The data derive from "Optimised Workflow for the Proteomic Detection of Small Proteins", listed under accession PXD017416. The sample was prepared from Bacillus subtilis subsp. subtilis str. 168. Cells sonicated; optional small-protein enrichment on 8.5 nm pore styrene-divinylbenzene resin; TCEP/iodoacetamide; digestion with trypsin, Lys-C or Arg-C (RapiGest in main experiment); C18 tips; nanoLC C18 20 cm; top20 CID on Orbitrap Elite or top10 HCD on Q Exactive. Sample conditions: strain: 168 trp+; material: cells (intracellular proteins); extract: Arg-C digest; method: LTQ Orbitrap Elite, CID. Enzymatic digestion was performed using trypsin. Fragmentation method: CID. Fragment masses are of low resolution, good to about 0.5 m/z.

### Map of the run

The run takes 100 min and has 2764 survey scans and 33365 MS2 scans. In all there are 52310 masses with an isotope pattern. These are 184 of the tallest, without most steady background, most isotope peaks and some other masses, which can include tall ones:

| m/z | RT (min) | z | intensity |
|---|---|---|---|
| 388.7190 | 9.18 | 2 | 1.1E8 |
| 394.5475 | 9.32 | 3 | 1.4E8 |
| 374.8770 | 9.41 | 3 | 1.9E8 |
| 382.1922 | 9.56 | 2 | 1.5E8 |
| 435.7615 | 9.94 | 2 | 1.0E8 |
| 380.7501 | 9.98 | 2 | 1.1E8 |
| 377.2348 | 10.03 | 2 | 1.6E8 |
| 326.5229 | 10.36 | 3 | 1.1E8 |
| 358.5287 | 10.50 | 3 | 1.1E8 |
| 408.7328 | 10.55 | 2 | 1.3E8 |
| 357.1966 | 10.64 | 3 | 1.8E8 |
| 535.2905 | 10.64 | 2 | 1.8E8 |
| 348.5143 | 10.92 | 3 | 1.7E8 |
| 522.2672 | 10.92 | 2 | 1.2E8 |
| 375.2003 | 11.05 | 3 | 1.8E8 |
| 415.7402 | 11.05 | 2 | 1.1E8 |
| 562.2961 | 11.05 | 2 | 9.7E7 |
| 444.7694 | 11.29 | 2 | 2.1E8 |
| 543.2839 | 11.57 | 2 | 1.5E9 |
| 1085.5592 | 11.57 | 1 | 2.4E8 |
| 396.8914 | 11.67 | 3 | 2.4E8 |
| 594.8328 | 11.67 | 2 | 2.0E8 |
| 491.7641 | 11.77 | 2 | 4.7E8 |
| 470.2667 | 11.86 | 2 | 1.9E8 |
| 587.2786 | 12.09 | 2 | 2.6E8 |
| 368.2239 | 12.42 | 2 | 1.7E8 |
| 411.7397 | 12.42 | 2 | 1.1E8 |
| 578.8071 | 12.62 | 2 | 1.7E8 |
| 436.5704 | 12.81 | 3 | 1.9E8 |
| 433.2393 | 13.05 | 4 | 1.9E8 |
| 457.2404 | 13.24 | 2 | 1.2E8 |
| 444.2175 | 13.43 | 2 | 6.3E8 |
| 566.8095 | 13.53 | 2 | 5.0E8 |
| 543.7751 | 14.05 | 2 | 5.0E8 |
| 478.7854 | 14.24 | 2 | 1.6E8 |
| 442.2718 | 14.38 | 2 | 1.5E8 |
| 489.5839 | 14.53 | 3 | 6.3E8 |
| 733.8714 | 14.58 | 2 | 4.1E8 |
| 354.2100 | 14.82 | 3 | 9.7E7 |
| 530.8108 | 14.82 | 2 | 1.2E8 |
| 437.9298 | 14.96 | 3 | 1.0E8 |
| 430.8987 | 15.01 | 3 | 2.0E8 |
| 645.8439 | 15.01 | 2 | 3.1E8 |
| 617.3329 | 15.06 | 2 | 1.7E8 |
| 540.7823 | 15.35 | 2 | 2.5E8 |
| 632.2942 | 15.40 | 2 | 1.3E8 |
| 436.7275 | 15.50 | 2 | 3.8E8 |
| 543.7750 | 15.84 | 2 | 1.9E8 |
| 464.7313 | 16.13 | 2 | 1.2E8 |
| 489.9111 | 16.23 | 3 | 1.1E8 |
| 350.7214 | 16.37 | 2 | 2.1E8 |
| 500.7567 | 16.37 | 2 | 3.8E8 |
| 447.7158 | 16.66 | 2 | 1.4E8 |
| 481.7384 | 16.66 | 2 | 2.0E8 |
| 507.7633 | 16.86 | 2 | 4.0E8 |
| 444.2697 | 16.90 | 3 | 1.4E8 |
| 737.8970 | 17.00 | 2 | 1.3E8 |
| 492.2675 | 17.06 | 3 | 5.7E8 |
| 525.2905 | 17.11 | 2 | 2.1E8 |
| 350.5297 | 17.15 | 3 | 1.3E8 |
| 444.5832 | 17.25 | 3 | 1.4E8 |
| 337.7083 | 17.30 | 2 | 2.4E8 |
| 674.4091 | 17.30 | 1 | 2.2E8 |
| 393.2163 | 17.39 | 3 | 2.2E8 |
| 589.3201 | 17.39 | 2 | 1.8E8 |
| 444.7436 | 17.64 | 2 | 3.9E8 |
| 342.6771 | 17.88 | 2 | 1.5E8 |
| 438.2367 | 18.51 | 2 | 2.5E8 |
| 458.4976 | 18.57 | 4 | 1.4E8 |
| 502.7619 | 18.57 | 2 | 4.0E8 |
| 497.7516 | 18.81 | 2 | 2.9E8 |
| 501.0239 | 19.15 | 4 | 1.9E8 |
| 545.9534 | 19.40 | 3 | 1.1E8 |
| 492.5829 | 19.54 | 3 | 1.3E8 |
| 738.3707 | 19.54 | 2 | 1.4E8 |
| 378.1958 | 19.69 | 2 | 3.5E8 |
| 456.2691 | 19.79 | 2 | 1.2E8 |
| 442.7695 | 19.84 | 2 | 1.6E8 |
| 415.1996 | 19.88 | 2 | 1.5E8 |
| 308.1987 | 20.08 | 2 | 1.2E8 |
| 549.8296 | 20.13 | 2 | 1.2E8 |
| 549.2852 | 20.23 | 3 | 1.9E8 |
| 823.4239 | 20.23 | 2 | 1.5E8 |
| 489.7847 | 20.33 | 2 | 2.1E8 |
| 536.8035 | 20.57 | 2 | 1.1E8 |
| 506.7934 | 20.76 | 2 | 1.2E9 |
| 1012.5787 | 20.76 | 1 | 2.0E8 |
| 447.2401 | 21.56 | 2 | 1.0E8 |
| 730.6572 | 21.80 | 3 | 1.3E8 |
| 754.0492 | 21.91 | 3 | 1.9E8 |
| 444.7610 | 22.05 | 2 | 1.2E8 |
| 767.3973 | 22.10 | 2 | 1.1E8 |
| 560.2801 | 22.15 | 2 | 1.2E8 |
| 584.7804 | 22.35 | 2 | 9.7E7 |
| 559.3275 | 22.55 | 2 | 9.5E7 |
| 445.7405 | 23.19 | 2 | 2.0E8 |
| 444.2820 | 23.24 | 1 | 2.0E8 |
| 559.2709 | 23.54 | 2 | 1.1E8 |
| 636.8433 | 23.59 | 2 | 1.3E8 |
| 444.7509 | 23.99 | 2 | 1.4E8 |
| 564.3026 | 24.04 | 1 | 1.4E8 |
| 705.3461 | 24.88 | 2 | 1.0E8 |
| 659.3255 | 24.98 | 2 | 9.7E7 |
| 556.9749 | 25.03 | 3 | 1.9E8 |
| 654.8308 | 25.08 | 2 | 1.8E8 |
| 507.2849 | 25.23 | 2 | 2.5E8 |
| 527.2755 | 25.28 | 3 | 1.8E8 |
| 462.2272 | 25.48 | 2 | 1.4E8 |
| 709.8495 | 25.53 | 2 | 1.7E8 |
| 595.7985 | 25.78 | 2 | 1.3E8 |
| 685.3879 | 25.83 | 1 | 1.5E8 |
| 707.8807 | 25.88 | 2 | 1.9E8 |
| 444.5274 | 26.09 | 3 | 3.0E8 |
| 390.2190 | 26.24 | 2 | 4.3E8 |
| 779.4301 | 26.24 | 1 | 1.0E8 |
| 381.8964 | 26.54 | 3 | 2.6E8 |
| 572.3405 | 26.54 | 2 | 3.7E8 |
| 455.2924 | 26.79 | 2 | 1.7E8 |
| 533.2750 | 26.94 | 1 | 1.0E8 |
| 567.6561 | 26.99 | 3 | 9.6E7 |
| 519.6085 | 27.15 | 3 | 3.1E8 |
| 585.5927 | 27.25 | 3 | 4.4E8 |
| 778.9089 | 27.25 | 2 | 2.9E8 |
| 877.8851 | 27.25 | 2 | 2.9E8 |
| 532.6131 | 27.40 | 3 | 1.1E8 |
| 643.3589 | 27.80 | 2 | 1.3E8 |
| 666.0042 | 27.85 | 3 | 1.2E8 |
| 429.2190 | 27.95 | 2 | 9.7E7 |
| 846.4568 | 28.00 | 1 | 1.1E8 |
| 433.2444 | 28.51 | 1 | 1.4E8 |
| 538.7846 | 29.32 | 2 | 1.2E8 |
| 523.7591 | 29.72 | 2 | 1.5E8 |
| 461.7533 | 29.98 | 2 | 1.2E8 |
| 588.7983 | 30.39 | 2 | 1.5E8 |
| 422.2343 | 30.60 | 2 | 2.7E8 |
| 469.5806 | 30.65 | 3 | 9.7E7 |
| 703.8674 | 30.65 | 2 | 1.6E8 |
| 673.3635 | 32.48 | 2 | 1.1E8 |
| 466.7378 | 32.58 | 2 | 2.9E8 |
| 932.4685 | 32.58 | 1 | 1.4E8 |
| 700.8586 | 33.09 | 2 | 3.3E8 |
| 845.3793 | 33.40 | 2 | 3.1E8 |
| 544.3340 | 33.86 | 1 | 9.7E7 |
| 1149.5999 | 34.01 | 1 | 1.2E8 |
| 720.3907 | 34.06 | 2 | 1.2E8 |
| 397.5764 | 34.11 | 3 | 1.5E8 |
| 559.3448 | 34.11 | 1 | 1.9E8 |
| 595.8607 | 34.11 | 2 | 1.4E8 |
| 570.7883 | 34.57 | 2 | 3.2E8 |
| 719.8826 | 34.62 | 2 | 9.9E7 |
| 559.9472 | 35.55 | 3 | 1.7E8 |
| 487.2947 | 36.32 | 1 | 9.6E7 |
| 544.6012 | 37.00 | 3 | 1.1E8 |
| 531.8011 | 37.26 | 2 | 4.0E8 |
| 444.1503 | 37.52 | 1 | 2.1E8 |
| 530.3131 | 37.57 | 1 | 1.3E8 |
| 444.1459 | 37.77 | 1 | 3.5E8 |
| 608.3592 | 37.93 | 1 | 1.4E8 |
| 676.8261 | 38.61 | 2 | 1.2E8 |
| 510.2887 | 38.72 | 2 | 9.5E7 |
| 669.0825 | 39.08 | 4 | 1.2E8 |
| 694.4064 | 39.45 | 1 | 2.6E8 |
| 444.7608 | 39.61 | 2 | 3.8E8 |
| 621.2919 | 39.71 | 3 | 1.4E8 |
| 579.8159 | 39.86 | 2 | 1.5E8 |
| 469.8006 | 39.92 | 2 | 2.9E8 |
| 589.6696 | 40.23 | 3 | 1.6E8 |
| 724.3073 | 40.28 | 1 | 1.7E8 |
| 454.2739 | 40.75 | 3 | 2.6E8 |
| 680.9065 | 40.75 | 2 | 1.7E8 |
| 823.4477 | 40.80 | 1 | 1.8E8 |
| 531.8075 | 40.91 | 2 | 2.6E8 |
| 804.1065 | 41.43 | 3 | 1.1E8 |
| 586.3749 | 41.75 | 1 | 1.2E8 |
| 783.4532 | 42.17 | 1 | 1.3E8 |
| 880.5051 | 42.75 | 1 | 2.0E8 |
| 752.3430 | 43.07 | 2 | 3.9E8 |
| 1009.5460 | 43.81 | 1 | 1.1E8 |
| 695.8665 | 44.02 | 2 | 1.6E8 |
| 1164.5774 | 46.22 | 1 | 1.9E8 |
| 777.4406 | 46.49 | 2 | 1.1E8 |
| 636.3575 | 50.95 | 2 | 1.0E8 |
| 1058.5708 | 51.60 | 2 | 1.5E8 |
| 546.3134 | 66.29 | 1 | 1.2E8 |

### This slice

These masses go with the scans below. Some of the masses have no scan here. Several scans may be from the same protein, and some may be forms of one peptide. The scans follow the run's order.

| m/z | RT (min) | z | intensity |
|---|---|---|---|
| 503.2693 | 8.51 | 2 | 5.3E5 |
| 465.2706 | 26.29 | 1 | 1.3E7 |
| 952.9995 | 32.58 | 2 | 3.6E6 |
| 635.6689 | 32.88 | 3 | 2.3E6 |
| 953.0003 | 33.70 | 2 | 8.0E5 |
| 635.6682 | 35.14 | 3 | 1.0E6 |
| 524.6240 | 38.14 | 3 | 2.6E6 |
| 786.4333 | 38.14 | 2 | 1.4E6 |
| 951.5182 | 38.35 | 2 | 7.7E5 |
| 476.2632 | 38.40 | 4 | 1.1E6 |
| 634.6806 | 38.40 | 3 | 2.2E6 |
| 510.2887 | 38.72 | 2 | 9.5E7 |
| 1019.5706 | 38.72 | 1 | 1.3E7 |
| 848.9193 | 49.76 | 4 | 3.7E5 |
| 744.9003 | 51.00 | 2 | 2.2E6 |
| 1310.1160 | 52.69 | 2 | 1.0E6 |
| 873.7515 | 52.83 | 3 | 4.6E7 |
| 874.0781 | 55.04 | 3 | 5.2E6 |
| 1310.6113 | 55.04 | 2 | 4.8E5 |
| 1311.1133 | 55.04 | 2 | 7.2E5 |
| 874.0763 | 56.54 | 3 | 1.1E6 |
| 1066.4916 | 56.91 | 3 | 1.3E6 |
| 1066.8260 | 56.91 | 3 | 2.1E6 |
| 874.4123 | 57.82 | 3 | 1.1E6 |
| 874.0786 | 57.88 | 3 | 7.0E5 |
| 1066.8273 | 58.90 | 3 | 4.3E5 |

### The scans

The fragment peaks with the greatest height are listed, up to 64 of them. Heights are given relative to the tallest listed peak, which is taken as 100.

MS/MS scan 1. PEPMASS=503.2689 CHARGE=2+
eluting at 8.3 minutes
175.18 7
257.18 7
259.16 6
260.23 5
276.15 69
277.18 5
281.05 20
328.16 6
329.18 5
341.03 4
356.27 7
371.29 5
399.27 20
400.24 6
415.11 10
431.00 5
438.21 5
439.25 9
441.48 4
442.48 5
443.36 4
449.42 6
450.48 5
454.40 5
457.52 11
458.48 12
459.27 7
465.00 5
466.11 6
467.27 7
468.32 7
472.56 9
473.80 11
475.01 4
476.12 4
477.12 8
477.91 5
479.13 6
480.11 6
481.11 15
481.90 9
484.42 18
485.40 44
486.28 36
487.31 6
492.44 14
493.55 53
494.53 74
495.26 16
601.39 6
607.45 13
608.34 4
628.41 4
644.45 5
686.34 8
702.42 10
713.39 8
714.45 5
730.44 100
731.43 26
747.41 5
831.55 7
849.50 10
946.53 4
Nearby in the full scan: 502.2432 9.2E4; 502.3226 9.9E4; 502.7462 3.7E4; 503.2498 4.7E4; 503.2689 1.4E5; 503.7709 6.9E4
Ions assigned: y1 +R = 175.18; y2 +T = 276.15; y5 +TTE = 607.45; y7 +IE = 849.50; b3 +RIE = 399.27; b5 +TT = 601.39; b6 +E = 730.44; y2-NH3 = 259.16; b6-NH3 = 713.39; a3 = 371.29; a6 = 702.42; precursor-H2O++ = 494.53; b3 isotope = 400.24; y5 isotope = 608.34; b6 isotope = 731.43
Call: RIETTETR [0.95]
Protein: Large ribosomal subunit protein bL17 (rplQ, P20277)

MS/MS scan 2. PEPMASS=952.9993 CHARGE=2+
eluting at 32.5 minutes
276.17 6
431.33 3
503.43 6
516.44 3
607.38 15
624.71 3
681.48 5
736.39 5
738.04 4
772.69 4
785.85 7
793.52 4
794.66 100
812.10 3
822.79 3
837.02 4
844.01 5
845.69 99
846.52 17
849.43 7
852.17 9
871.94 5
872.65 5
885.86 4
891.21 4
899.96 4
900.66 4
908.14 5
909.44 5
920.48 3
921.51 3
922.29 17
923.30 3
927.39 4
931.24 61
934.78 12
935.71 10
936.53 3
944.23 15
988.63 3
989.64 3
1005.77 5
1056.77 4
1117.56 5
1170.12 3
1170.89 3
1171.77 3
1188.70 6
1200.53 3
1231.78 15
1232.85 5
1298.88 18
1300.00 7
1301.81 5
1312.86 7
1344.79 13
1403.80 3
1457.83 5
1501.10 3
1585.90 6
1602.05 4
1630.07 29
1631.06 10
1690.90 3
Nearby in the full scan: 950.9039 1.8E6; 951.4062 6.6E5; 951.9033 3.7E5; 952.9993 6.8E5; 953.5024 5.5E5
Relative to scan 1, the neutral mass is about 899.46 Da heavier. Shared peaks include scan 1's y2, y5 and y7. Moved by the same mass: scan 1's b3 to 1298.88 (b11 here), b6 to 1630.07 (b14 here).
Ions assigned: y2 +TR = 276.17; y5 +TTE = 607.38; y6 +E = 736.39; y7 +I = 849.43; y8 +R = 1005.77; y8++ = 503.43; y11++ +INE = 681.48; y12++ +I = 738.04; y13++ +L = 794.66; y14++ +D = 852.17; b4 = 431.33; b8 = 900.66; b9 +R = 1056.77; b11 +IE = 1298.88; b14 +TTE = 1630.07; y8-NH3 = 988.63; y9-NH3 = 1117.56; y10-NH3 = 1231.78; y11-NH3 = 1344.79; y12-NH3 = 1457.83; a5 = 516.44; precursor-H2O++ = 944.23; y10-NH3 isotope = 1232.85; b11 isotope = 1300.00; b14 isotope = 1631.06
Call: TTDLIINERIETTETR [0.99]
Protein: Large ribosomal subunit protein bL17 (rplQ, P20277)

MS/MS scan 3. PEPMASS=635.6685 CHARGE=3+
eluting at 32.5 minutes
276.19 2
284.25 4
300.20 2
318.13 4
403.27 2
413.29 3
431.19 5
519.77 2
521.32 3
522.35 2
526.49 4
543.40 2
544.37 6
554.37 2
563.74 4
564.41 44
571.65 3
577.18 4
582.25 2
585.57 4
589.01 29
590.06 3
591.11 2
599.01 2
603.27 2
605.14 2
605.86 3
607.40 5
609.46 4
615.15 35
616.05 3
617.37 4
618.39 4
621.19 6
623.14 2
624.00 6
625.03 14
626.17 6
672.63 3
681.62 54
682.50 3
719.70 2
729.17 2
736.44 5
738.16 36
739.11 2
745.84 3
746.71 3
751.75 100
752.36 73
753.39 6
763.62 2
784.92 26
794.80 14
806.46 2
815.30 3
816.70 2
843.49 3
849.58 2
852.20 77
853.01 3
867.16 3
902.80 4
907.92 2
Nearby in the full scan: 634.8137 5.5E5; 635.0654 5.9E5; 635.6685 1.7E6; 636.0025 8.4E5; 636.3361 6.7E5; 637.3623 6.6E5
The same neutral mass as scan 2, in a different charge state and at about the same time. Shared peaks include that scan's y2, y5, y6, y7, y11++, y12++, y13++ and y14++.
Ions assigned: y2 +TR = 276.19; y5 +TTE = 607.40; y6 +E = 736.44; y7 +I = 849.58; y10++ +NER = 625.03; y11++ +I = 681.62; y12++ +I = 738.16; y13++ +L = 794.80; y14++ +D = 852.20; b3 +TTD = 318.13; b4 +L = 431.19; b5 +I = 544.37; b3-H2O = 300.20; b4-H2O = 413.29
Call: TTDLIINERIETTETR [0.99]
Protein: Large ribosomal subunit protein bL17 (rplQ, P20277)

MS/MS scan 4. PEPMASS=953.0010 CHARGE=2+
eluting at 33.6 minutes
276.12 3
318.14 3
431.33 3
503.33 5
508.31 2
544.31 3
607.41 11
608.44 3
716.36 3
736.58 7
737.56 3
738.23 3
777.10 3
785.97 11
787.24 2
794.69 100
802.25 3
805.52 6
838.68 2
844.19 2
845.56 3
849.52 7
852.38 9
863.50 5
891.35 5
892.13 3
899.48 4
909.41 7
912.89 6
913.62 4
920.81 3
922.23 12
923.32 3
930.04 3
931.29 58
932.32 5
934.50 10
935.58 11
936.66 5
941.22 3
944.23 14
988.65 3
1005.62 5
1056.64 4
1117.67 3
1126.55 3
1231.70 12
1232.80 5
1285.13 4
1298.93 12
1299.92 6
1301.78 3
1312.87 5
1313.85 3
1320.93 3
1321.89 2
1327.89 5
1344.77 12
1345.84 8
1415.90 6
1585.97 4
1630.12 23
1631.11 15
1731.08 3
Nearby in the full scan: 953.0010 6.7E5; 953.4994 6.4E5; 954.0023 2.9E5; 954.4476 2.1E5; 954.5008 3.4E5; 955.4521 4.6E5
The same precursor as scan 2. Shared peaks include that scan's y2, y5, y6, y7, y8, y12++, y13++ and y14++.
Ions assigned: y2 +TR = 276.12; y5 +TTE = 607.41; y6 +E = 736.58; y7 +I = 849.52; y8 +R = 1005.62; y12++ = 738.23; y13++ +L = 794.69; y14++ +D = 852.38; b3 +TTD = 318.14; b4 +L = 431.33; b5 +I = 544.31; b9 = 1056.64; b11 +IE = 1298.93; b14 +TTE = 1630.12; b15 +T = 1731.08; y8-NH3 = 988.65; y9-NH3 = 1117.67; y10-NH3 = 1231.70; y11-NH3 = 1344.77; precursor-H2O++ = 944.23; y5 isotope = 608.44; y6 isotope = 737.56; y10-NH3 isotope = 1232.80; b11 isotope = 1299.92; y11-NH3 isotope = 1345.84; b14 isotope = 1631.11
Call: TTDLIINERIETTETR [0.99]
Protein: Large ribosomal subunit protein bL17 (rplQ, P20277)

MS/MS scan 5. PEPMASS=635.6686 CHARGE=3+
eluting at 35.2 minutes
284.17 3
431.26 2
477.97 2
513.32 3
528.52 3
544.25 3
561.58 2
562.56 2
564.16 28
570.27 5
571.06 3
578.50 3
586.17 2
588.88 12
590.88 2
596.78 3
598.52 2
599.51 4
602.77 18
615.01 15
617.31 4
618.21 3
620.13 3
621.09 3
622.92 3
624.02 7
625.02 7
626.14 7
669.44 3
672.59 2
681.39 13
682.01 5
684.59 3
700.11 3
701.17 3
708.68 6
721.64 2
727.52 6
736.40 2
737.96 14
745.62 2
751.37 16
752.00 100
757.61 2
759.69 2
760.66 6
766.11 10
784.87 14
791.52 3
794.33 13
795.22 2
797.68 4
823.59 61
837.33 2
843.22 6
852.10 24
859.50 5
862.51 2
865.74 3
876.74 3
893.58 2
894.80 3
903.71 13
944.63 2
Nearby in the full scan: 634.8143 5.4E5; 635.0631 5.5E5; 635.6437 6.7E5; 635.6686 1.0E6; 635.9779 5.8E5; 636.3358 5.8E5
Same neutral mass as scan 2, in a different charge state, but 3 min later. Shared peaks include that scan's b4, y11++, y12++, y13++ and y14++.
Ions assigned: y11++ = 681.39; y12++ +I = 737.96; y13++ +L = 794.33; y14++ +D = 852.10; b4 = 431.26; b5 +I = 544.25; b13++ = 751.37
Call: TTDLIINERIETTETR [0.99]
Protein: Large ribosomal subunit protein bL17 (rplQ, P20277)

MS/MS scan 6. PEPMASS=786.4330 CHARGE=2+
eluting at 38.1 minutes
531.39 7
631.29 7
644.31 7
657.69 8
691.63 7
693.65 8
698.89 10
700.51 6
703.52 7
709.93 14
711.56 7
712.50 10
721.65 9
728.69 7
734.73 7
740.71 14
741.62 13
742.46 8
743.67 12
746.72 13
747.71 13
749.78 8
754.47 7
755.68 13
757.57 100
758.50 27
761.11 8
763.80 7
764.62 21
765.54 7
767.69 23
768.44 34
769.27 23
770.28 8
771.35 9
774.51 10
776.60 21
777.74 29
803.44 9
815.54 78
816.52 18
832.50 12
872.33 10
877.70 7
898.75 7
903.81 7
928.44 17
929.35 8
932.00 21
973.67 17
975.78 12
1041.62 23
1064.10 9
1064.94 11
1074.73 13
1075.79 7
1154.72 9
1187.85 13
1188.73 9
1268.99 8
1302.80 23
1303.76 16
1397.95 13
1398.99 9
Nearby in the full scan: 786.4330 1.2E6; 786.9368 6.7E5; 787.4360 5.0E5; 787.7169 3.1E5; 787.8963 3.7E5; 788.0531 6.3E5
Ions assigned: y4 = 531.39; y6 +LI = 757.57; y8 +TD = 973.67; y9 +T = 1074.73; y10 +L = 1187.85; y11 +D = 1302.80; b6 = 700.51; b7 +D = 815.54; b9 +LI = 1041.62; b10 +I = 1154.72; b12 +NE = 1397.95; precursor-H2O++ = 777.74; y6 isotope = 758.50; b7 isotope = 816.52; y9 isotope = 1075.79; y10 isotope = 1188.73; y11 isotope = 1303.76; b12 isotope = 1398.99
Call: LRDLTTDLIINER [0.99]
Protein: Large ribosomal subunit protein bL17 (rplQ, P20277)

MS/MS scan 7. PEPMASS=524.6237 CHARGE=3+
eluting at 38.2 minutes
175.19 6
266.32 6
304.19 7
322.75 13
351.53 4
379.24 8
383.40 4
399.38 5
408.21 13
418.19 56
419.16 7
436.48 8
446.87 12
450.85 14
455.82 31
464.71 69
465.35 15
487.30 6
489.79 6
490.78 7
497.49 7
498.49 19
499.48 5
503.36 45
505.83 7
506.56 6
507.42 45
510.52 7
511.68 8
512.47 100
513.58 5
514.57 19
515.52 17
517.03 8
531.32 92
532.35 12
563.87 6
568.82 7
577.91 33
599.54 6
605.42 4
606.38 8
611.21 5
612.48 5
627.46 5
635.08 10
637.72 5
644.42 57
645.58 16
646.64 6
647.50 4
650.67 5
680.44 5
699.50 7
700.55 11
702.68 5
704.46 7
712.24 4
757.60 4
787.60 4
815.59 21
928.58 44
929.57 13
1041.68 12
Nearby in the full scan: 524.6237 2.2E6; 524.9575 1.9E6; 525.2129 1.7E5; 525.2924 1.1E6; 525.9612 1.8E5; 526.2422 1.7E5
The same neutral mass as scan 6, at another charge and at about the same time. The peaks in common include scan 6's b6, b7, b9, y4 and y6.
Ions assigned: y1 +R = 175.19; y2 +E = 304.19; y3 +N = 418.19; y4 +I = 531.32; y4++ = 266.32; y5 +I = 644.42; y5++ = 322.75; y6 +L = 757.60; y6++ = 379.24; b4 = 498.49; b5 +T = 599.54; b6 +T = 700.55; b7 +D = 815.59; b7++ = 408.21; b8 +L = 928.58; b8++ = 464.71; b9 +I = 1041.68; b10++ +I = 577.91; b11++ +N = 635.08; b12++ +E = 699.50; y5-NH3 = 627.46; b8-H2O++ = 455.82; b9-H2O++ = 512.47; y3 isotope = 419.16; b4 isotope = 499.48; y4 isotope = 532.35; y5 isotope = 645.58; b8 isotope = 929.57
Call: LRDLTTDLIINER [0.99]
Protein: Large ribosomal subunit protein bL17 (rplQ, P20277)

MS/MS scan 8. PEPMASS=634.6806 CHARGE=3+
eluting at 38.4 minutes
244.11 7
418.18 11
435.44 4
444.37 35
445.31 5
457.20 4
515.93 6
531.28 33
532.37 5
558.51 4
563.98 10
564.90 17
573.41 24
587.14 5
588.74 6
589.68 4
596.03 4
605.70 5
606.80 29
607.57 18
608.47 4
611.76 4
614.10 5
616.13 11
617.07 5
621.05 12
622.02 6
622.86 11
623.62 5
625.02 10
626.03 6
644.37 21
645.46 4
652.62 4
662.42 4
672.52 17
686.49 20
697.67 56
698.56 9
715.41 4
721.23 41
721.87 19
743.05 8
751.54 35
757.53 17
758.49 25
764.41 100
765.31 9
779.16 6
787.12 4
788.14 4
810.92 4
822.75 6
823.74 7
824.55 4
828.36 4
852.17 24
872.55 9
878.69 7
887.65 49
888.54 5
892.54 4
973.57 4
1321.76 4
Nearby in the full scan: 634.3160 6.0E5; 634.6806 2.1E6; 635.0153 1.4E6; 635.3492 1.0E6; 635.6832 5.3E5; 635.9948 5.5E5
Relative to scan 6, the neutral mass is about 330.17 Da heavier. Recurring here: scan 6's y4, y6 and y8.
Ions assigned: y3 +NER = 418.18; y4 +I = 531.28; y5 +I = 644.37; y6 +L = 757.53; y7 +D = 872.55; y8 +T = 973.57; y14++ = 852.17; y15++ +A = 887.65; b4 = 444.37; b6 +RD = 715.41; b7 +L = 828.36; b9++ +TT = 515.93; b10++ +D = 573.41; b12++ +LI = 686.49; b13++ +I = 743.05; b11-H2O++ = 621.05; b4 isotope = 445.31; y4 isotope = 532.37; y5 isotope = 645.46
Call: KAMLRDLTTDLIINER [0.99]
Protein: Large ribosomal subunit protein bL17 (rplQ, P20277)

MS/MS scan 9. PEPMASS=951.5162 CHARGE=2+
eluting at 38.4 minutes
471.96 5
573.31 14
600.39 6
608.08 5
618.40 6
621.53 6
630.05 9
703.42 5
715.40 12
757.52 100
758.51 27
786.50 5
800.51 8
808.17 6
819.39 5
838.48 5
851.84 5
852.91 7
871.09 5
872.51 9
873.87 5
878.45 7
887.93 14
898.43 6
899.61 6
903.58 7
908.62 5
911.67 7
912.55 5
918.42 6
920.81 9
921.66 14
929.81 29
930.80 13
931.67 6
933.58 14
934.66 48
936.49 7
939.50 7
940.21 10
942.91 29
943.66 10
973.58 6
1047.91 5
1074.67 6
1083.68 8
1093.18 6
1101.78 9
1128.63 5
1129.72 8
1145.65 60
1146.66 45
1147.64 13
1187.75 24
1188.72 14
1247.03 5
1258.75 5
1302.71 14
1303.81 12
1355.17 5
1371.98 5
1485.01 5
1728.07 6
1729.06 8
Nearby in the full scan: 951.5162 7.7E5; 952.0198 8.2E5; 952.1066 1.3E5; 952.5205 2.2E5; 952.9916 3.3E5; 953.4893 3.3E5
The same neutral mass as scan 8, in a different charge state and at about the same time. Recurring here: scan 8's b6, b10++, y6, y7, y8 and y15++.
Ions assigned: y6 = 757.52; y7 +D = 872.51; y8 +T = 973.58; y9 +T = 1074.67; y10 +L = 1187.75; y11 +D = 1302.71; y13++ +LR = 786.50; y15++ +AM = 887.93; b5 = 600.39; b6 +D = 715.40; b10 = 1145.65; b10++ = 573.31; b11 +L = 1258.75; b11++ = 630.05; b13 +II = 1485.01; b15 +NE = 1728.07; b8-H2O = 911.67; b10-NH3 = 1128.63; a7 = 800.51; y6 isotope = 758.51; b10 isotope = 1146.66; y10 isotope = 1188.72; y11 isotope = 1303.81
Call: KAMLRDLTTDLIINER [0.99]
Protein: Large ribosomal subunit protein bL17 (rplQ, P20277)

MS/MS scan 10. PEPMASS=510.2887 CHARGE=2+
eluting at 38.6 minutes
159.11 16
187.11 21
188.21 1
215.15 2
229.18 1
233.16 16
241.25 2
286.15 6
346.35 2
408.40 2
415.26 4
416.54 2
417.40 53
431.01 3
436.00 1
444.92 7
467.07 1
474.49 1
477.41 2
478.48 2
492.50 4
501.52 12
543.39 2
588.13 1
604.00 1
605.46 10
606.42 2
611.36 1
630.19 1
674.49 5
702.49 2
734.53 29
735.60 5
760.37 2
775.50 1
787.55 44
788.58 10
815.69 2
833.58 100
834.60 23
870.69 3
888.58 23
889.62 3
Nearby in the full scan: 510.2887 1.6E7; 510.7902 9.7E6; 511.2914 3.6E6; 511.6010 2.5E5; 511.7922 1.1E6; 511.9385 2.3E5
Ions assigned: y2 +TL = 233.16; y3 +I = 346.35; y4 +M = 477.41; y5 +K = 605.46; y6 +E = 734.53; y7 +V = 833.58; y7++ = 417.40; b2 +SV = 187.11; b3 +V = 286.15; b4 +E = 415.26; b5 +K = 543.39; b6 +M = 674.49; b7 +I = 787.55; b8 +T = 888.58; b8++ = 444.92; b8-H2O = 870.69; a2 = 159.11; precursor-H2O++ = 501.52; y5 isotope = 606.42; y6 isotope = 735.60; b7 isotope = 788.58; y7 isotope = 834.60; b8 isotope = 889.62
Call: SVVEKMITL [0.99]
Protein: Large ribosomal subunit protein bL17 (rplQ, P20277)

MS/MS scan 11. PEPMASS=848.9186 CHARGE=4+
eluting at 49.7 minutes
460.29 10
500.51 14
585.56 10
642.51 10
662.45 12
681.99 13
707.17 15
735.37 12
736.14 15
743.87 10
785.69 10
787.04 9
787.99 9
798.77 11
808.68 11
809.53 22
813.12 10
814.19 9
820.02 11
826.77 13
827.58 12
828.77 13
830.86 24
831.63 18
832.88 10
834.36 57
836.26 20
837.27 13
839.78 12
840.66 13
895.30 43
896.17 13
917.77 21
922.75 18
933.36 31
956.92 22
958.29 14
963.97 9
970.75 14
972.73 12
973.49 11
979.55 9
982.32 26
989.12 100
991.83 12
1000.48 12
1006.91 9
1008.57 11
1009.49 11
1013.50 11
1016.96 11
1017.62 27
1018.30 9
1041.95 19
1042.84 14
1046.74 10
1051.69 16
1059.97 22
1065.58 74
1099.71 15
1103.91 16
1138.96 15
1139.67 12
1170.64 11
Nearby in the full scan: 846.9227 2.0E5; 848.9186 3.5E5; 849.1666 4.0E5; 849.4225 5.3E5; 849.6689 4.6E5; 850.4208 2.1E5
Ions assigned: y4 = 460.29; y6 +SD = 662.45; y7 +F = 809.53; y8 +L = 922.75; y16++ = 917.77; y17++ +E = 982.32; y18++ +E = 1046.74; y19++ +N = 1103.91; y28+++ = 1065.58; b9 = 1017.62; b19++ = 1051.69; b11-NH3 = 1170.64
Call: QAAAYIRNEVANEENNQDALQKLFSDIATR [0.99]
Protein: Large ribosomal subunit protein bL17 (rplQ, P20277)

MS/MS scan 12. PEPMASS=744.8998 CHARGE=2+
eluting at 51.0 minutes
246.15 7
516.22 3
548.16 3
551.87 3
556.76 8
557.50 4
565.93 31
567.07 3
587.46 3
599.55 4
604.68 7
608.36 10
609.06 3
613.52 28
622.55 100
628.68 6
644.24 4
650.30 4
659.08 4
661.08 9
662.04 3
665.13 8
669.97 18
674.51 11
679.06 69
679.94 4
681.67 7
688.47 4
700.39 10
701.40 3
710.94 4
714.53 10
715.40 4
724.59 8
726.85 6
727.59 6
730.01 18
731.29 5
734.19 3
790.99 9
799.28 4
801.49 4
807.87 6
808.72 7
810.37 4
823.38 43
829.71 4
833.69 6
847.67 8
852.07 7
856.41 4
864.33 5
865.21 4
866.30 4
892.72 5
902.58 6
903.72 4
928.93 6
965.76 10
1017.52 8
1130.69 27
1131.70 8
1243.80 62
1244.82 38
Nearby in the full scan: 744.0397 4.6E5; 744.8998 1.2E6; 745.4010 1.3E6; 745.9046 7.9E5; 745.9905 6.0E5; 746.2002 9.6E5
Ions assigned: y2 +IN = 246.15; y6 = 688.47; b6 = 700.39; b7 +T = 801.49; b10 +TDL = 1130.69; b10++ = 565.93; b11 +I = 1243.80; b11++ = 622.55; b12++ +I = 679.06; b11-H2O++ = 613.52; b12-H2O++ = 669.97; b6 isotope = 701.40; b10 isotope = 1131.70; b11 isotope = 1244.82
Call: AMLRDLTTDLIIN [0.99]
Protein: Large ribosomal subunit protein bL17 (rplQ, P20277)

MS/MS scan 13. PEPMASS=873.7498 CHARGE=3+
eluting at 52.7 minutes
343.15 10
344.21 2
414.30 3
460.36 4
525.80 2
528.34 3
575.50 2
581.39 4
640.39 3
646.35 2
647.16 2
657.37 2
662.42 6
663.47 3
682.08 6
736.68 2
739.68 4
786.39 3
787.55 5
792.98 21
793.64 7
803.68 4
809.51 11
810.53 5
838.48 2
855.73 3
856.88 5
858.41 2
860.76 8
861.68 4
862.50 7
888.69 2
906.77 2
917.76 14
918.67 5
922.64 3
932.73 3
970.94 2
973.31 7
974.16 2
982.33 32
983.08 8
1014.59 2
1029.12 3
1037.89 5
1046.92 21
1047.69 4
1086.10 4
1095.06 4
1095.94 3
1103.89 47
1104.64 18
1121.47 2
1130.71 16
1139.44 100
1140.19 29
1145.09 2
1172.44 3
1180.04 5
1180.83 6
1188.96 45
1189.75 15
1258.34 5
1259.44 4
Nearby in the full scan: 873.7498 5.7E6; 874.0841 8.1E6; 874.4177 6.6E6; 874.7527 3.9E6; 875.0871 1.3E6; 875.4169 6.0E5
Relative to scan 11, this peptide measures about 773.42 Da lighter. The peaks in common include that scan's y4, y6, y7, y8, y16++, y17++, y18++ and y19++.
Ions assigned: y4 = 460.36; y5 +D = 575.50; y6 +S = 662.42; y7 +F = 809.51; y8 +L = 922.64; y11++ +LQK = 646.35; y12++ +A = 682.08; y13++ +D = 739.68; y14++ +Q = 803.68; y15++ +N = 860.76; y16++ +N = 917.76; y17++ +E = 982.33; y18++ +E = 1046.92; y19++ +N = 1103.89; y20++ +A = 1139.44; y21++ +V = 1188.96; y21+++ = 792.98; b3 +NEV = 343.15; b4 +A = 414.30; b5 +N = 528.34; b6 +E = 657.37; b7 +E = 786.39; b6-NH3 = 640.39; y6 isotope = 663.47; y7 isotope = 810.53
Call: NEVANEENNQDALQKLFSDIATR [0.99]
Protein: Large ribosomal subunit protein bL17 (rplQ, P20277)

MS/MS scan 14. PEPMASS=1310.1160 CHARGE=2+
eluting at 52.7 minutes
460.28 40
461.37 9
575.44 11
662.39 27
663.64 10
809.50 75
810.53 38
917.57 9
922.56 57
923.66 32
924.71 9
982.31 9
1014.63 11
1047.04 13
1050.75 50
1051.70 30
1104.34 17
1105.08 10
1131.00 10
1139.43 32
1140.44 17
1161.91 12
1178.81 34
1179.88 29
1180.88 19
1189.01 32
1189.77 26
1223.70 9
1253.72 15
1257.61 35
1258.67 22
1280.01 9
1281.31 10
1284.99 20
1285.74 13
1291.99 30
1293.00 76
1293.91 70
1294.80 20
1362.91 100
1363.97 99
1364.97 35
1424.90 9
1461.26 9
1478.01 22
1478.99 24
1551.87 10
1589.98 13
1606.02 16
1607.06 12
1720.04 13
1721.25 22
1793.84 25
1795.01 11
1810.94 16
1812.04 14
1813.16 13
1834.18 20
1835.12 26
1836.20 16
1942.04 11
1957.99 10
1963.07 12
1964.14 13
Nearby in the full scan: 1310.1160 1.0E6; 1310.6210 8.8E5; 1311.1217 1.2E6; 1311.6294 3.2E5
Same neutral mass as scan 13, in a different charge state and at about the same time. The peaks in common include scan 13's y5, y6, y7, y8, y16++, y17++, y20++ and y21++.
Ions assigned: y4 = 460.28; y5 +D = 575.44; y6 +S = 662.39; y7 +F = 809.50; y8 +L = 922.56; y9 +K = 1050.75; y10 +Q = 1178.81; y11 +L = 1291.99; y12 +A = 1362.91; y13 +D = 1478.01; y14 +Q = 1606.02; y15 +N = 1720.04; y16 +N = 1834.18; y16++ = 917.57; y17 +E = 1963.07; y17++ = 982.31; y20++ +ANE = 1139.43; y21++ +V = 1189.01; b9 = 1014.63; b11 +QD = 1257.61; b16 = 1810.94; b17 +F = 1957.99; b14-H2O = 1551.87; b16-NH3 = 1793.84; y4 isotope = 461.37; y7 isotope = 810.53; y8 isotope = 923.66; y9 isotope = 1051.70; y10 isotope = 1179.88; b11 isotope = 1258.67; y12 isotope = 1363.97; y13 isotope = 1478.99; y14 isotope = 1607.06; b16-NH3 isotope = 1795.01; b16 isotope = 1812.04; y16 isotope = 1835.12; y17 isotope = 1964.14
Call: NEVANEENNQDALQKLFSDIATR [0.99]
Protein: Large ribosomal subunit protein bL17 (rplQ, P20277)

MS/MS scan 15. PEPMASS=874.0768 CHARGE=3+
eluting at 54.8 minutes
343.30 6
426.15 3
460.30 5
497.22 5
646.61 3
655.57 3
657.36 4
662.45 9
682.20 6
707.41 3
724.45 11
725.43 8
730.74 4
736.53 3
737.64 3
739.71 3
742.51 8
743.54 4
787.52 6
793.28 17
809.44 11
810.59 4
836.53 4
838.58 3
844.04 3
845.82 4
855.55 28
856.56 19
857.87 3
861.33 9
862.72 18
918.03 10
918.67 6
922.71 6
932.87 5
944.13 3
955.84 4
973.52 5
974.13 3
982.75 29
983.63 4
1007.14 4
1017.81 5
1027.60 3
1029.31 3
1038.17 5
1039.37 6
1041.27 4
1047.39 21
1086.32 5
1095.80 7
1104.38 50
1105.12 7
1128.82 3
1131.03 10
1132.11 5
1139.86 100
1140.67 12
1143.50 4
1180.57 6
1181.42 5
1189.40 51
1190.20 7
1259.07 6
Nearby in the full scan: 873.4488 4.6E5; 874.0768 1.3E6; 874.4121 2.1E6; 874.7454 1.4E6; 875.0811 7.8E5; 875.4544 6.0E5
Ions assigned: y4 = 460.30; y6 +SD = 662.45; y7 +F = 809.44; y8 +L = 922.71; y11++ +LQK = 646.61; y12++ +A = 682.20; y13++ +D = 739.71; y15++ +NQ(+0.98) = 861.33; y16++ +N = 918.03; y17++ +E = 982.75; y18++ +E = 1047.39; y19++ +N = 1104.38; y20++ +A = 1139.86; y21++ +V = 1189.40; y21+++ = 793.28; b3 +NEV = 343.30; b6 +ANE = 657.36; b10 = 1143.50; y20-H2O++ or y20-NH3++ = 1131.03; y7 isotope = 810.59
Call: NEVANEENNQ(+0.98)DALQKLFSDIATR [0.35]; else NEVANEENN(+0.98)QDALQKLFSDIATR [0.25]; else NEVANEENNQDALQ(+0.98)KLFSDIATR [0.25]; else NEVANEEN(+0.98)NQDALQKLFSDIATR [0.10]
The doubt is over which residue is modified.
Protein: Large ribosomal subunit protein bL17 (rplQ, P20277)

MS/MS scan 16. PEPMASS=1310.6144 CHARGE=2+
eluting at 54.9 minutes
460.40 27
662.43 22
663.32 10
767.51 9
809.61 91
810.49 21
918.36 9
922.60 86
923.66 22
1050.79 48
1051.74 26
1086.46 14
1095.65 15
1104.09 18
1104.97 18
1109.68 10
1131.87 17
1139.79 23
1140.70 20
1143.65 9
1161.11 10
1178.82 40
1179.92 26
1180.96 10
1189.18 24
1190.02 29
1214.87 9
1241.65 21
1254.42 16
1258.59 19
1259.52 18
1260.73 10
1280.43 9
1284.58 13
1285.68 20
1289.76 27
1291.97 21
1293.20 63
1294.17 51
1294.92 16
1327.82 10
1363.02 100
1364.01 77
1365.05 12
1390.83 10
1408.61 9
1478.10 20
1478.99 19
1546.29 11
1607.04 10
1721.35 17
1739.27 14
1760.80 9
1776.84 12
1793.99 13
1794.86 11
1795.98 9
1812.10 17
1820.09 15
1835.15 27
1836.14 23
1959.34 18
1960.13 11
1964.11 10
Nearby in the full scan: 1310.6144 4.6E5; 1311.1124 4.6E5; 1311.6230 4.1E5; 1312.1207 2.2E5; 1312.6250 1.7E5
Compared with scan 13, this peptide measures about 0.99 Da heavier. Recurring here: scan 13's y4, y6, y7, y8, y20++ and y21++.
Ions assigned: y4 = 460.40; y6 +SD = 662.43; y7 +F = 809.61; y8 +L = 922.60; y9 +K = 1050.79; y10 +Q = 1178.82; y11 +L = 1291.97; y12 +A = 1363.02; y13 +D = 1478.10; y14 +Q(+0.98) = 1607.04; y16 +NN = 1835.15; y16++ = 918.36; y17 +E = 1964.11; y20++ +ANE = 1139.79; y21++ +V = 1189.18; b10 = 1143.65; b11 +D = 1258.59; b16 = 1812.10; b11-NH3 = 1241.65; b16-H2O = 1793.99; y6 isotope = 663.32; y7 isotope = 810.49; y8 isotope = 923.66; y9 isotope = 1051.74; y10 isotope = 1179.92; b11 isotope = 1259.52; y12 isotope = 1364.01; y13 isotope = 1478.99; b16-H2O isotope = 1794.86; y16 isotope = 1836.14
Call: NEVANEENNQ(+0.98)DALQKLFSDIATR [0.85]; else NEVANEEN(+0.98)NQDALQKLFSDIATR [0.05]; else NEVANEENN(+0.98)QDALQKLFSDIATR [0.05]
The doubt is over which residue is modified.
Protein: Large ribosomal subunit protein bL17 (rplQ, P20277)

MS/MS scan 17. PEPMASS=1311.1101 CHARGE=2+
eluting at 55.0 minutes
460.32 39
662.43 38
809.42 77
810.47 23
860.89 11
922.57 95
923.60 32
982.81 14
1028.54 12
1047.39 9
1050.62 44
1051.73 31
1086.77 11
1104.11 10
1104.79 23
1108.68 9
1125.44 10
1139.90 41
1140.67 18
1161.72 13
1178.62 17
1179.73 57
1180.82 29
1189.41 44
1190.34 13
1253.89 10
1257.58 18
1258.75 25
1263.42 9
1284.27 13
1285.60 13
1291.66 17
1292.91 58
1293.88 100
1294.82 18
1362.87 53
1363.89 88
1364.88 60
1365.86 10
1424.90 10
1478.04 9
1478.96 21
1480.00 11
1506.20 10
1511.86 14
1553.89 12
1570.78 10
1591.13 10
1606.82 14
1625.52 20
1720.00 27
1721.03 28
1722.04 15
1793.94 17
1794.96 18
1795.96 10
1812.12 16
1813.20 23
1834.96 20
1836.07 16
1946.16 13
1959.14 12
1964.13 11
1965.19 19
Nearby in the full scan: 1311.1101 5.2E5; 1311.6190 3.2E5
Ions assigned: y4 = 460.32; y6 +SD = 662.43; y7 +F = 809.42; y8 +L = 922.57; y9 +K = 1050.62; y10 +Q(+0.98) = 1179.73; y11 +L = 1292.91; y12 +A = 1363.89; y13 +D = 1478.96; y14 +Q = 1606.82; y16 +NN = 1834.96; y17 +E = 1964.13; y17++ = 982.81; y19++ +NE = 1104.11; y20++ +A = 1139.90; y21++ +V = 1189.41; y22++ +E = 1253.89; b11 = 1257.58; b14 +ALQ(+0.98) = 1570.78; y10-H2O = 1161.72; b10-NH3 = 1125.44; b16-H2O = 1793.94; y7 isotope = 810.47; y8 isotope = 923.60; y9 isotope = 1051.73; y10 isotope = 1180.82; y12 isotope = 1364.88; y13 isotope = 1480.00; b16-H2O isotope = 1794.96; y16 isotope = 1836.07
Call: NEVANEENNQDALQ(+0.98)KLFSDIATR isolated at M+1 [0.55]; else NEVANEEN(+0.98)NQDALQ(+0.98)KLFSDIATR [0.10]; else NEVANEEN(+0.98)NQDALQKLFSDIATR isolated at M+1 [0.10]
The 1 Da shift has two readings: isotope or deamidation.
Protein: Large ribosomal subunit protein bL17 (rplQ, P20277), if the peptide is right

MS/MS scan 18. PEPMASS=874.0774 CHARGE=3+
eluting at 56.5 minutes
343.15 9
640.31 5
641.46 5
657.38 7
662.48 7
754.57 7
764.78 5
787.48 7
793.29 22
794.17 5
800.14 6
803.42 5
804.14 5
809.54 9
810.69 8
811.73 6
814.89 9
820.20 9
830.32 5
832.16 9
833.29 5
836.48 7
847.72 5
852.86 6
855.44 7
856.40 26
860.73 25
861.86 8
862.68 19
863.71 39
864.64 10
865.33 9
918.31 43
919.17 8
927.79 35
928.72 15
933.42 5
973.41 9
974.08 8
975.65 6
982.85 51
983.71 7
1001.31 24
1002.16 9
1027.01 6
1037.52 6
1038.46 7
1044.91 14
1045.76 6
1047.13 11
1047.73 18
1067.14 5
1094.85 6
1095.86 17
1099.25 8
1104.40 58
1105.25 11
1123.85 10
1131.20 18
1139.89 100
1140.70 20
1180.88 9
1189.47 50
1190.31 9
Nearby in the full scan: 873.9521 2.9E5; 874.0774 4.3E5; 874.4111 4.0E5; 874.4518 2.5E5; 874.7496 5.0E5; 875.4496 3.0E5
Ions assigned: y6 = 662.48; y7 +F = 809.54; y14++ = 803.42; y16++ +NN(+0.98) = 918.31; y17++ +E = 982.85; y18++ +E = 1047.13; y19++ +N = 1104.40; y20++ +A = 1139.89; y21++ +V = 1189.47; y21+++ = 793.29; b3 +NEV = 343.15; b6 +ANE = 657.38; b6-NH3 = 640.31
Call: NEVANEENN(+0.98)QDALQKLFSDIATR [0.30]; else NEVANEEN(+0.98)NQDALQKLFSDIATR [0.25]; else NEVANEENNQDALQ(+0.98)KLFSDIATR [0.15]; else NEVANEENNQ(+0.98)DALQKLFSDIATR [0.15]
The doubt is over which residue is modified.
Protein: Large ribosomal subunit protein bL17 (rplQ, P20277)

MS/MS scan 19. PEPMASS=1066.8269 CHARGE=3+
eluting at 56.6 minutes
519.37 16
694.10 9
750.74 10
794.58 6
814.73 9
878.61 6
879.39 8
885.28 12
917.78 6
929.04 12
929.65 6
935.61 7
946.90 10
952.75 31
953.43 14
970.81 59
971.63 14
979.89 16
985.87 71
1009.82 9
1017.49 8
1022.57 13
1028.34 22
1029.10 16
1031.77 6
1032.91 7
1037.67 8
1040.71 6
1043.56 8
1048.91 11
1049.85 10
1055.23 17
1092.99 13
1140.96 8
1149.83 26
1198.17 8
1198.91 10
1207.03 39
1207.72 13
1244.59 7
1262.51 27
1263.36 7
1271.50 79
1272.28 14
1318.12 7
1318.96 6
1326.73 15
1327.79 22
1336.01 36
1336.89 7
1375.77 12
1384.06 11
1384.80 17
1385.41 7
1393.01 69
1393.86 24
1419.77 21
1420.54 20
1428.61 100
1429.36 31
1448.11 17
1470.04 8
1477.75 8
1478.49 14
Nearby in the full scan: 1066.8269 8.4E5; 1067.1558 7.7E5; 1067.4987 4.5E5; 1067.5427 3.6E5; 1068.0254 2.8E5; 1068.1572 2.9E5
Ions assigned: y8 = 1037.67; y8++ = 519.37; y11++ +FSD = 694.10; y13++ +KL = 814.73; y14++ +Q(+0.98) = 879.39; y15++ +L = 935.61; y16++ +A = 970.81; y18++ +Q(+0.98)D = 1092.99; y20++ +NN = 1207.03; y21++ +E = 1271.50; y22++ +E = 1336.01; y23++ +N = 1393.01; y24++ +A = 1428.61; y24+++ = 952.75; y25++ +V = 1478.49; y25+++ = 985.87; b25++ = 1448.11; y20-H2O++ = 1198.17; y24-H2O++ = 1419.77; b24++ or y23-H2O++ = 1384.06
Call: NEVANEENNQ(+0.98)DALQ(+0.98)KLFSDIATRYEER [0.45]; else NEVANEEN(+0.98)NQDALQ(+0.98)KLFSDIATRYEER [0.15]; else NEVANEENN(+0.98)QDALQ(+0.98)KLFSDIATRYEER [0.10]
The doubt is over which residue is modified.
Protein: Large ribosomal subunit protein bL17 (rplQ, P20277), if the peptide is right

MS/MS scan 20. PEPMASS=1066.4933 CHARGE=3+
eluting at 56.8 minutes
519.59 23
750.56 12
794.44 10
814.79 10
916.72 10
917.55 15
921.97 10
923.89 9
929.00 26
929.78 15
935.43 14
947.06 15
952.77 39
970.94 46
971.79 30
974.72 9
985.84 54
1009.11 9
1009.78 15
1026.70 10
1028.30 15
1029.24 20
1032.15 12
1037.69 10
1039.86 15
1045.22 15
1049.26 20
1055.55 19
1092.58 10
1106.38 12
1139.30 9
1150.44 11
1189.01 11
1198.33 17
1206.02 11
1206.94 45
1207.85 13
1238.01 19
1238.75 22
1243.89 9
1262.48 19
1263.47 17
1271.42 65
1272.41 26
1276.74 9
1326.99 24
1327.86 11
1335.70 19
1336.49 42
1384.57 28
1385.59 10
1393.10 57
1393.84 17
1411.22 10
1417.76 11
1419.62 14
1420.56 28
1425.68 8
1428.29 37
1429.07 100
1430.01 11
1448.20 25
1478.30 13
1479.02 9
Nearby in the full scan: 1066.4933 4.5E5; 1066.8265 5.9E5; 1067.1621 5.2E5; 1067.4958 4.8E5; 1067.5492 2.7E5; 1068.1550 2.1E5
Ions assigned: y8 = 1037.69; y12++ = 750.56; y13++ +K = 814.79; y15++ +LQ(+0.98) = 935.43; y16++ +A = 970.94; y18++ +QD = 1092.58; y20++ +NN = 1206.94; y21++ +E = 1271.42; y22++ +E = 1335.70; y23++ +N = 1393.10; y23+++ = 929.00; y24++ +A = 1428.29; y24+++ = 952.77; y25+++ +V = 985.84
Call: NEVANEENNQDALQ(+0.98)KLFSDIATRYEER [0.30]
Protein: Large ribosomal subunit protein bL17 (rplQ, P20277), if the peptide is right

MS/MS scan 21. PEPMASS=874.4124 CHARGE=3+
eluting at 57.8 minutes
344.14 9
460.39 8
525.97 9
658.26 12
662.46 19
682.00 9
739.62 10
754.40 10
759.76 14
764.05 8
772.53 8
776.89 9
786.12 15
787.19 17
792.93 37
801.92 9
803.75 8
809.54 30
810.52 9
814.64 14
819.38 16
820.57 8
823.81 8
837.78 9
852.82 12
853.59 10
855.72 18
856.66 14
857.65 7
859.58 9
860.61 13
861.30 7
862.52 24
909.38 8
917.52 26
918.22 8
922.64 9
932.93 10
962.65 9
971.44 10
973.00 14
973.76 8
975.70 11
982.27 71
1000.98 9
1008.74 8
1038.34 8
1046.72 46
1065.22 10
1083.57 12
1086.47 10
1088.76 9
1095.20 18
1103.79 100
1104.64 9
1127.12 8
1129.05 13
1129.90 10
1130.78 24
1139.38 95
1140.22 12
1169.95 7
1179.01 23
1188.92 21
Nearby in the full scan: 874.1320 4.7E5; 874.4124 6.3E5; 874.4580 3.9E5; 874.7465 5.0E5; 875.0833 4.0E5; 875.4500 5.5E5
Ions assigned: y4 = 460.39; y6 +SD = 662.46; y7 +F = 809.54; y8 +L = 922.64; y9++ +K = 525.97; y12++ +ALQ = 682.00; y13++ +D = 739.62; y14++ +Q = 803.75; y15++ +N = 860.61; y16++ +N = 917.52; y17++ +E = 982.27; y18++ +E = 1046.72; y19++ +N = 1103.79; y20++ +A = 1139.38; y21++ +V = 1188.92; y21+++ = 792.93; b3 +N(+0.98)EV = 344.14; b6 +ANE = 658.26; b14++ = 786.12; y16-NH3++ = 909.38; y7 isotope = 810.52
Call: N(+0.98)EVANEENNQDALQKLFSDIATR isolated at M+1 [0.35]; else N(+0.98)EVANEEN(+0.98)NQDALQKLFSDIATR [0.20]; else N(+0.98)EVANEENNQ(+0.98)DALQKLFSDIATR [0.15]; else N(+0.98)EVANEENN(+0.98)QDALQKLFSDIATR [0.10]
Protein: Large ribosomal subunit protein bL17 (rplQ, P20277), if the peptide is right

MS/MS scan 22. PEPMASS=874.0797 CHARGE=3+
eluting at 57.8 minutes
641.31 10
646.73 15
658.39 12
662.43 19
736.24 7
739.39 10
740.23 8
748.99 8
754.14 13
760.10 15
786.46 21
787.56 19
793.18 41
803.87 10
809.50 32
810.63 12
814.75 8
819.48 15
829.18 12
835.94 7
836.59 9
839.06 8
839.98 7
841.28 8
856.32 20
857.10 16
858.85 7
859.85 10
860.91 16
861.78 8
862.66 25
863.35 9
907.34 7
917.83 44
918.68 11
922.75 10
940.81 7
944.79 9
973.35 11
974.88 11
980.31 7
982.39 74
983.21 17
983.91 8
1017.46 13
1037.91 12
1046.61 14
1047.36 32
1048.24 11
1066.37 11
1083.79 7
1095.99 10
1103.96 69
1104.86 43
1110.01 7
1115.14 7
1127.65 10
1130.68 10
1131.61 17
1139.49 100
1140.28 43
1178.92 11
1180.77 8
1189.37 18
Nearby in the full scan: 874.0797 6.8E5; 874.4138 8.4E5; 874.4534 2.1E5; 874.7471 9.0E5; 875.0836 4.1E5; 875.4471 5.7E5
Ions assigned: y6 = 662.43; y7 +F = 809.50; y8 +L = 922.75; y11++ +LQK = 646.73; y13++ +DA = 739.39; y16++ +NNQ(+0.98) = 917.83; y17++ +E = 982.39; y18++ +E = 1047.36; y19++ +N = 1103.96; y20++ +A = 1139.49; y21++ +V = 1189.37; y21+++ = 793.18; b7 = 786.46; b17++ = 980.31; y7 isotope = 810.63
Call: NEVANEENNQ(+0.98)DALQKLFSDIATR [0.45]; else NEVANEENNQDALQ(+0.98)KLFSDIATR [0.20]; else NEVANEENN(+0.98)QDALQKLFSDIATR [0.15]; else NEVAN(+0.98)EENNQDALQKLFSDIATR [0.05]
The doubt is over which residue is modified.
Protein: Large ribosomal subunit protein bL17 (rplQ, P20277)

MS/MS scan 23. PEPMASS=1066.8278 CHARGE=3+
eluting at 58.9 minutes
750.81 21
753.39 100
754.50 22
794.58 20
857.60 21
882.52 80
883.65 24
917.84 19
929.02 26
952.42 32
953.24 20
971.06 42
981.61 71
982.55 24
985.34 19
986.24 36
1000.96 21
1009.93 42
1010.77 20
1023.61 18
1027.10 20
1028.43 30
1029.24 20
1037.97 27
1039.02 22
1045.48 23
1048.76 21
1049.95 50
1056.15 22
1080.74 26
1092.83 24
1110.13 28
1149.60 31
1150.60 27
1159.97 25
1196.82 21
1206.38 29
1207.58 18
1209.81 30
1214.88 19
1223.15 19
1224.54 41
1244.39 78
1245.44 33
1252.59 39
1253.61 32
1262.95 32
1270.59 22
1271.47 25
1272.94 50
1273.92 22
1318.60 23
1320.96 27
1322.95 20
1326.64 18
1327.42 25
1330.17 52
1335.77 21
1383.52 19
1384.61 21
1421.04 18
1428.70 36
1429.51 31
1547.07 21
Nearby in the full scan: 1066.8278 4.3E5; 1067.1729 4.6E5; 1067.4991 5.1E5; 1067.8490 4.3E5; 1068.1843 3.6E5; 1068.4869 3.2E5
Ions assigned: y16++ = 971.06; y17++ +D = 1028.43; y18++ +Q = 1092.83; y19++ +N = 1149.60; y21++ +EN = 1271.47; y22++ +E = 1335.77; y24++ +AN(+0.98) = 1428.70; y25+++ +V = 986.24; b22++ = 1224.54; b24++ +RY = 1383.52
Call: NEVAN(+0.98)EENNQDALQ(+0.98)KLFSDIATRYEER [0.40]; else NEVANEEN(+0.98)NQDALQ(+0.98)KLFSDIATRYEER [0.25]; else NEVANEENNQ(+0.98)DALQ(+0.98)KLFSDIATRYEER [0.10]; else NEVANEENN(+0.98)QDALQ(+0.98)KLFSDIATRYEER [0.05]
The doubt is over which residue is modified.
Protein: Large ribosomal subunit protein bL17 (rplQ, P20277)

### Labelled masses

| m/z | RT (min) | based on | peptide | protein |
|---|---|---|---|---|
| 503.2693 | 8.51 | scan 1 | RIETTETR | rplQ |
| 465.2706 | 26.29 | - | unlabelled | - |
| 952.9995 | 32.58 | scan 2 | TTDLIINERIETTETR | rplQ |
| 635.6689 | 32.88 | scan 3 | TTDLIINERIETTETR | rplQ |
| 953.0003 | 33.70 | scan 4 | TTDLIINERIETTETR | rplQ |
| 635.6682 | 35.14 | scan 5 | TTDLIINERIETTETR | rplQ |
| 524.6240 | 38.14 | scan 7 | LRDLTTDLIINER | rplQ |
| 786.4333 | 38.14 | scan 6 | LRDLTTDLIINER | rplQ |
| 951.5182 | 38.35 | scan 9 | KAMLRDLTTDLIINER | rplQ |
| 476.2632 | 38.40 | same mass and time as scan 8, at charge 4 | KAMLRDLTTDLIINER | rplQ |
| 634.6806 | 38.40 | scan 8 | KAMLRDLTTDLIINER | rplQ |
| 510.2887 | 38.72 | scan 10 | SVVEKMITL | rplQ |
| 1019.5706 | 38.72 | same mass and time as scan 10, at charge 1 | SVVEKMITL | rplQ |
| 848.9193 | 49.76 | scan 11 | QAAAYIRNEVANEENNQDALQKLFSDIATR | rplQ |
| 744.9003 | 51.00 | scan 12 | AMLRDLTTDLIIN | rplQ |
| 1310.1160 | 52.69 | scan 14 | NEVANEENNQDALQKLFSDIATR | rplQ |
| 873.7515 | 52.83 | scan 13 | NEVANEENNQDALQKLFSDIATR | rplQ |
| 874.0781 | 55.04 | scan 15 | NEVANEENNQ(+0.98)DALQKLFSDIATR (site uncertain) | rplQ |
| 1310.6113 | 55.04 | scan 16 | NEVANEENNQ(+0.98)DALQKLFSDIATR (site uncertain) | rplQ |
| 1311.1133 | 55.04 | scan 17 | NEVANEENNQDALQ(+0.98)KLFSDIATR isolated at M+1 (uncertain) | rplQ, if the peptide is right |
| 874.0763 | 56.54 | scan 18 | NEVANEENN(+0.98)QDALQKLFSDIATR (site uncertain) | rplQ |
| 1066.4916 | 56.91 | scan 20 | NEVANEENNQDALQ(+0.98)KLFSDIATRYEER (only a guess) | rplQ, if the peptide is right |
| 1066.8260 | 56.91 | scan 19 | NEVANEENNQ(+0.98)DALQ(+0.98)KLFSDIATRYEER (only a guess) | rplQ, if the peptide is right |
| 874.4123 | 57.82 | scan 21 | N(+0.98)EVANEENNQDALQKLFSDIATR isolated at M+1 (only a guess) | rplQ, if the peptide is right |
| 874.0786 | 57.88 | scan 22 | NEVANEENNQ(+0.98)DALQKLFSDIATR (site uncertain) | rplQ |
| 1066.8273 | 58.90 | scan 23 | NEVAN(+0.98)EENNQDALQ(+0.98)KLFSDIATRYEER (site uncertain) | rplQ |

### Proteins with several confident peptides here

- Scans 1, 2, 3, 4, 5, 6, 7, 8, 9, 10, 11, 12, 13, 14, 15, 16, 18, 22 and 23: 9 peptides of Large ribosomal subunit protein bL17 (rplQ, P20277). These scans cover residues 14-36, 42-50 and 61-94 of its 120 residues. Scans 17, 19, 20 and 21 may belong here too.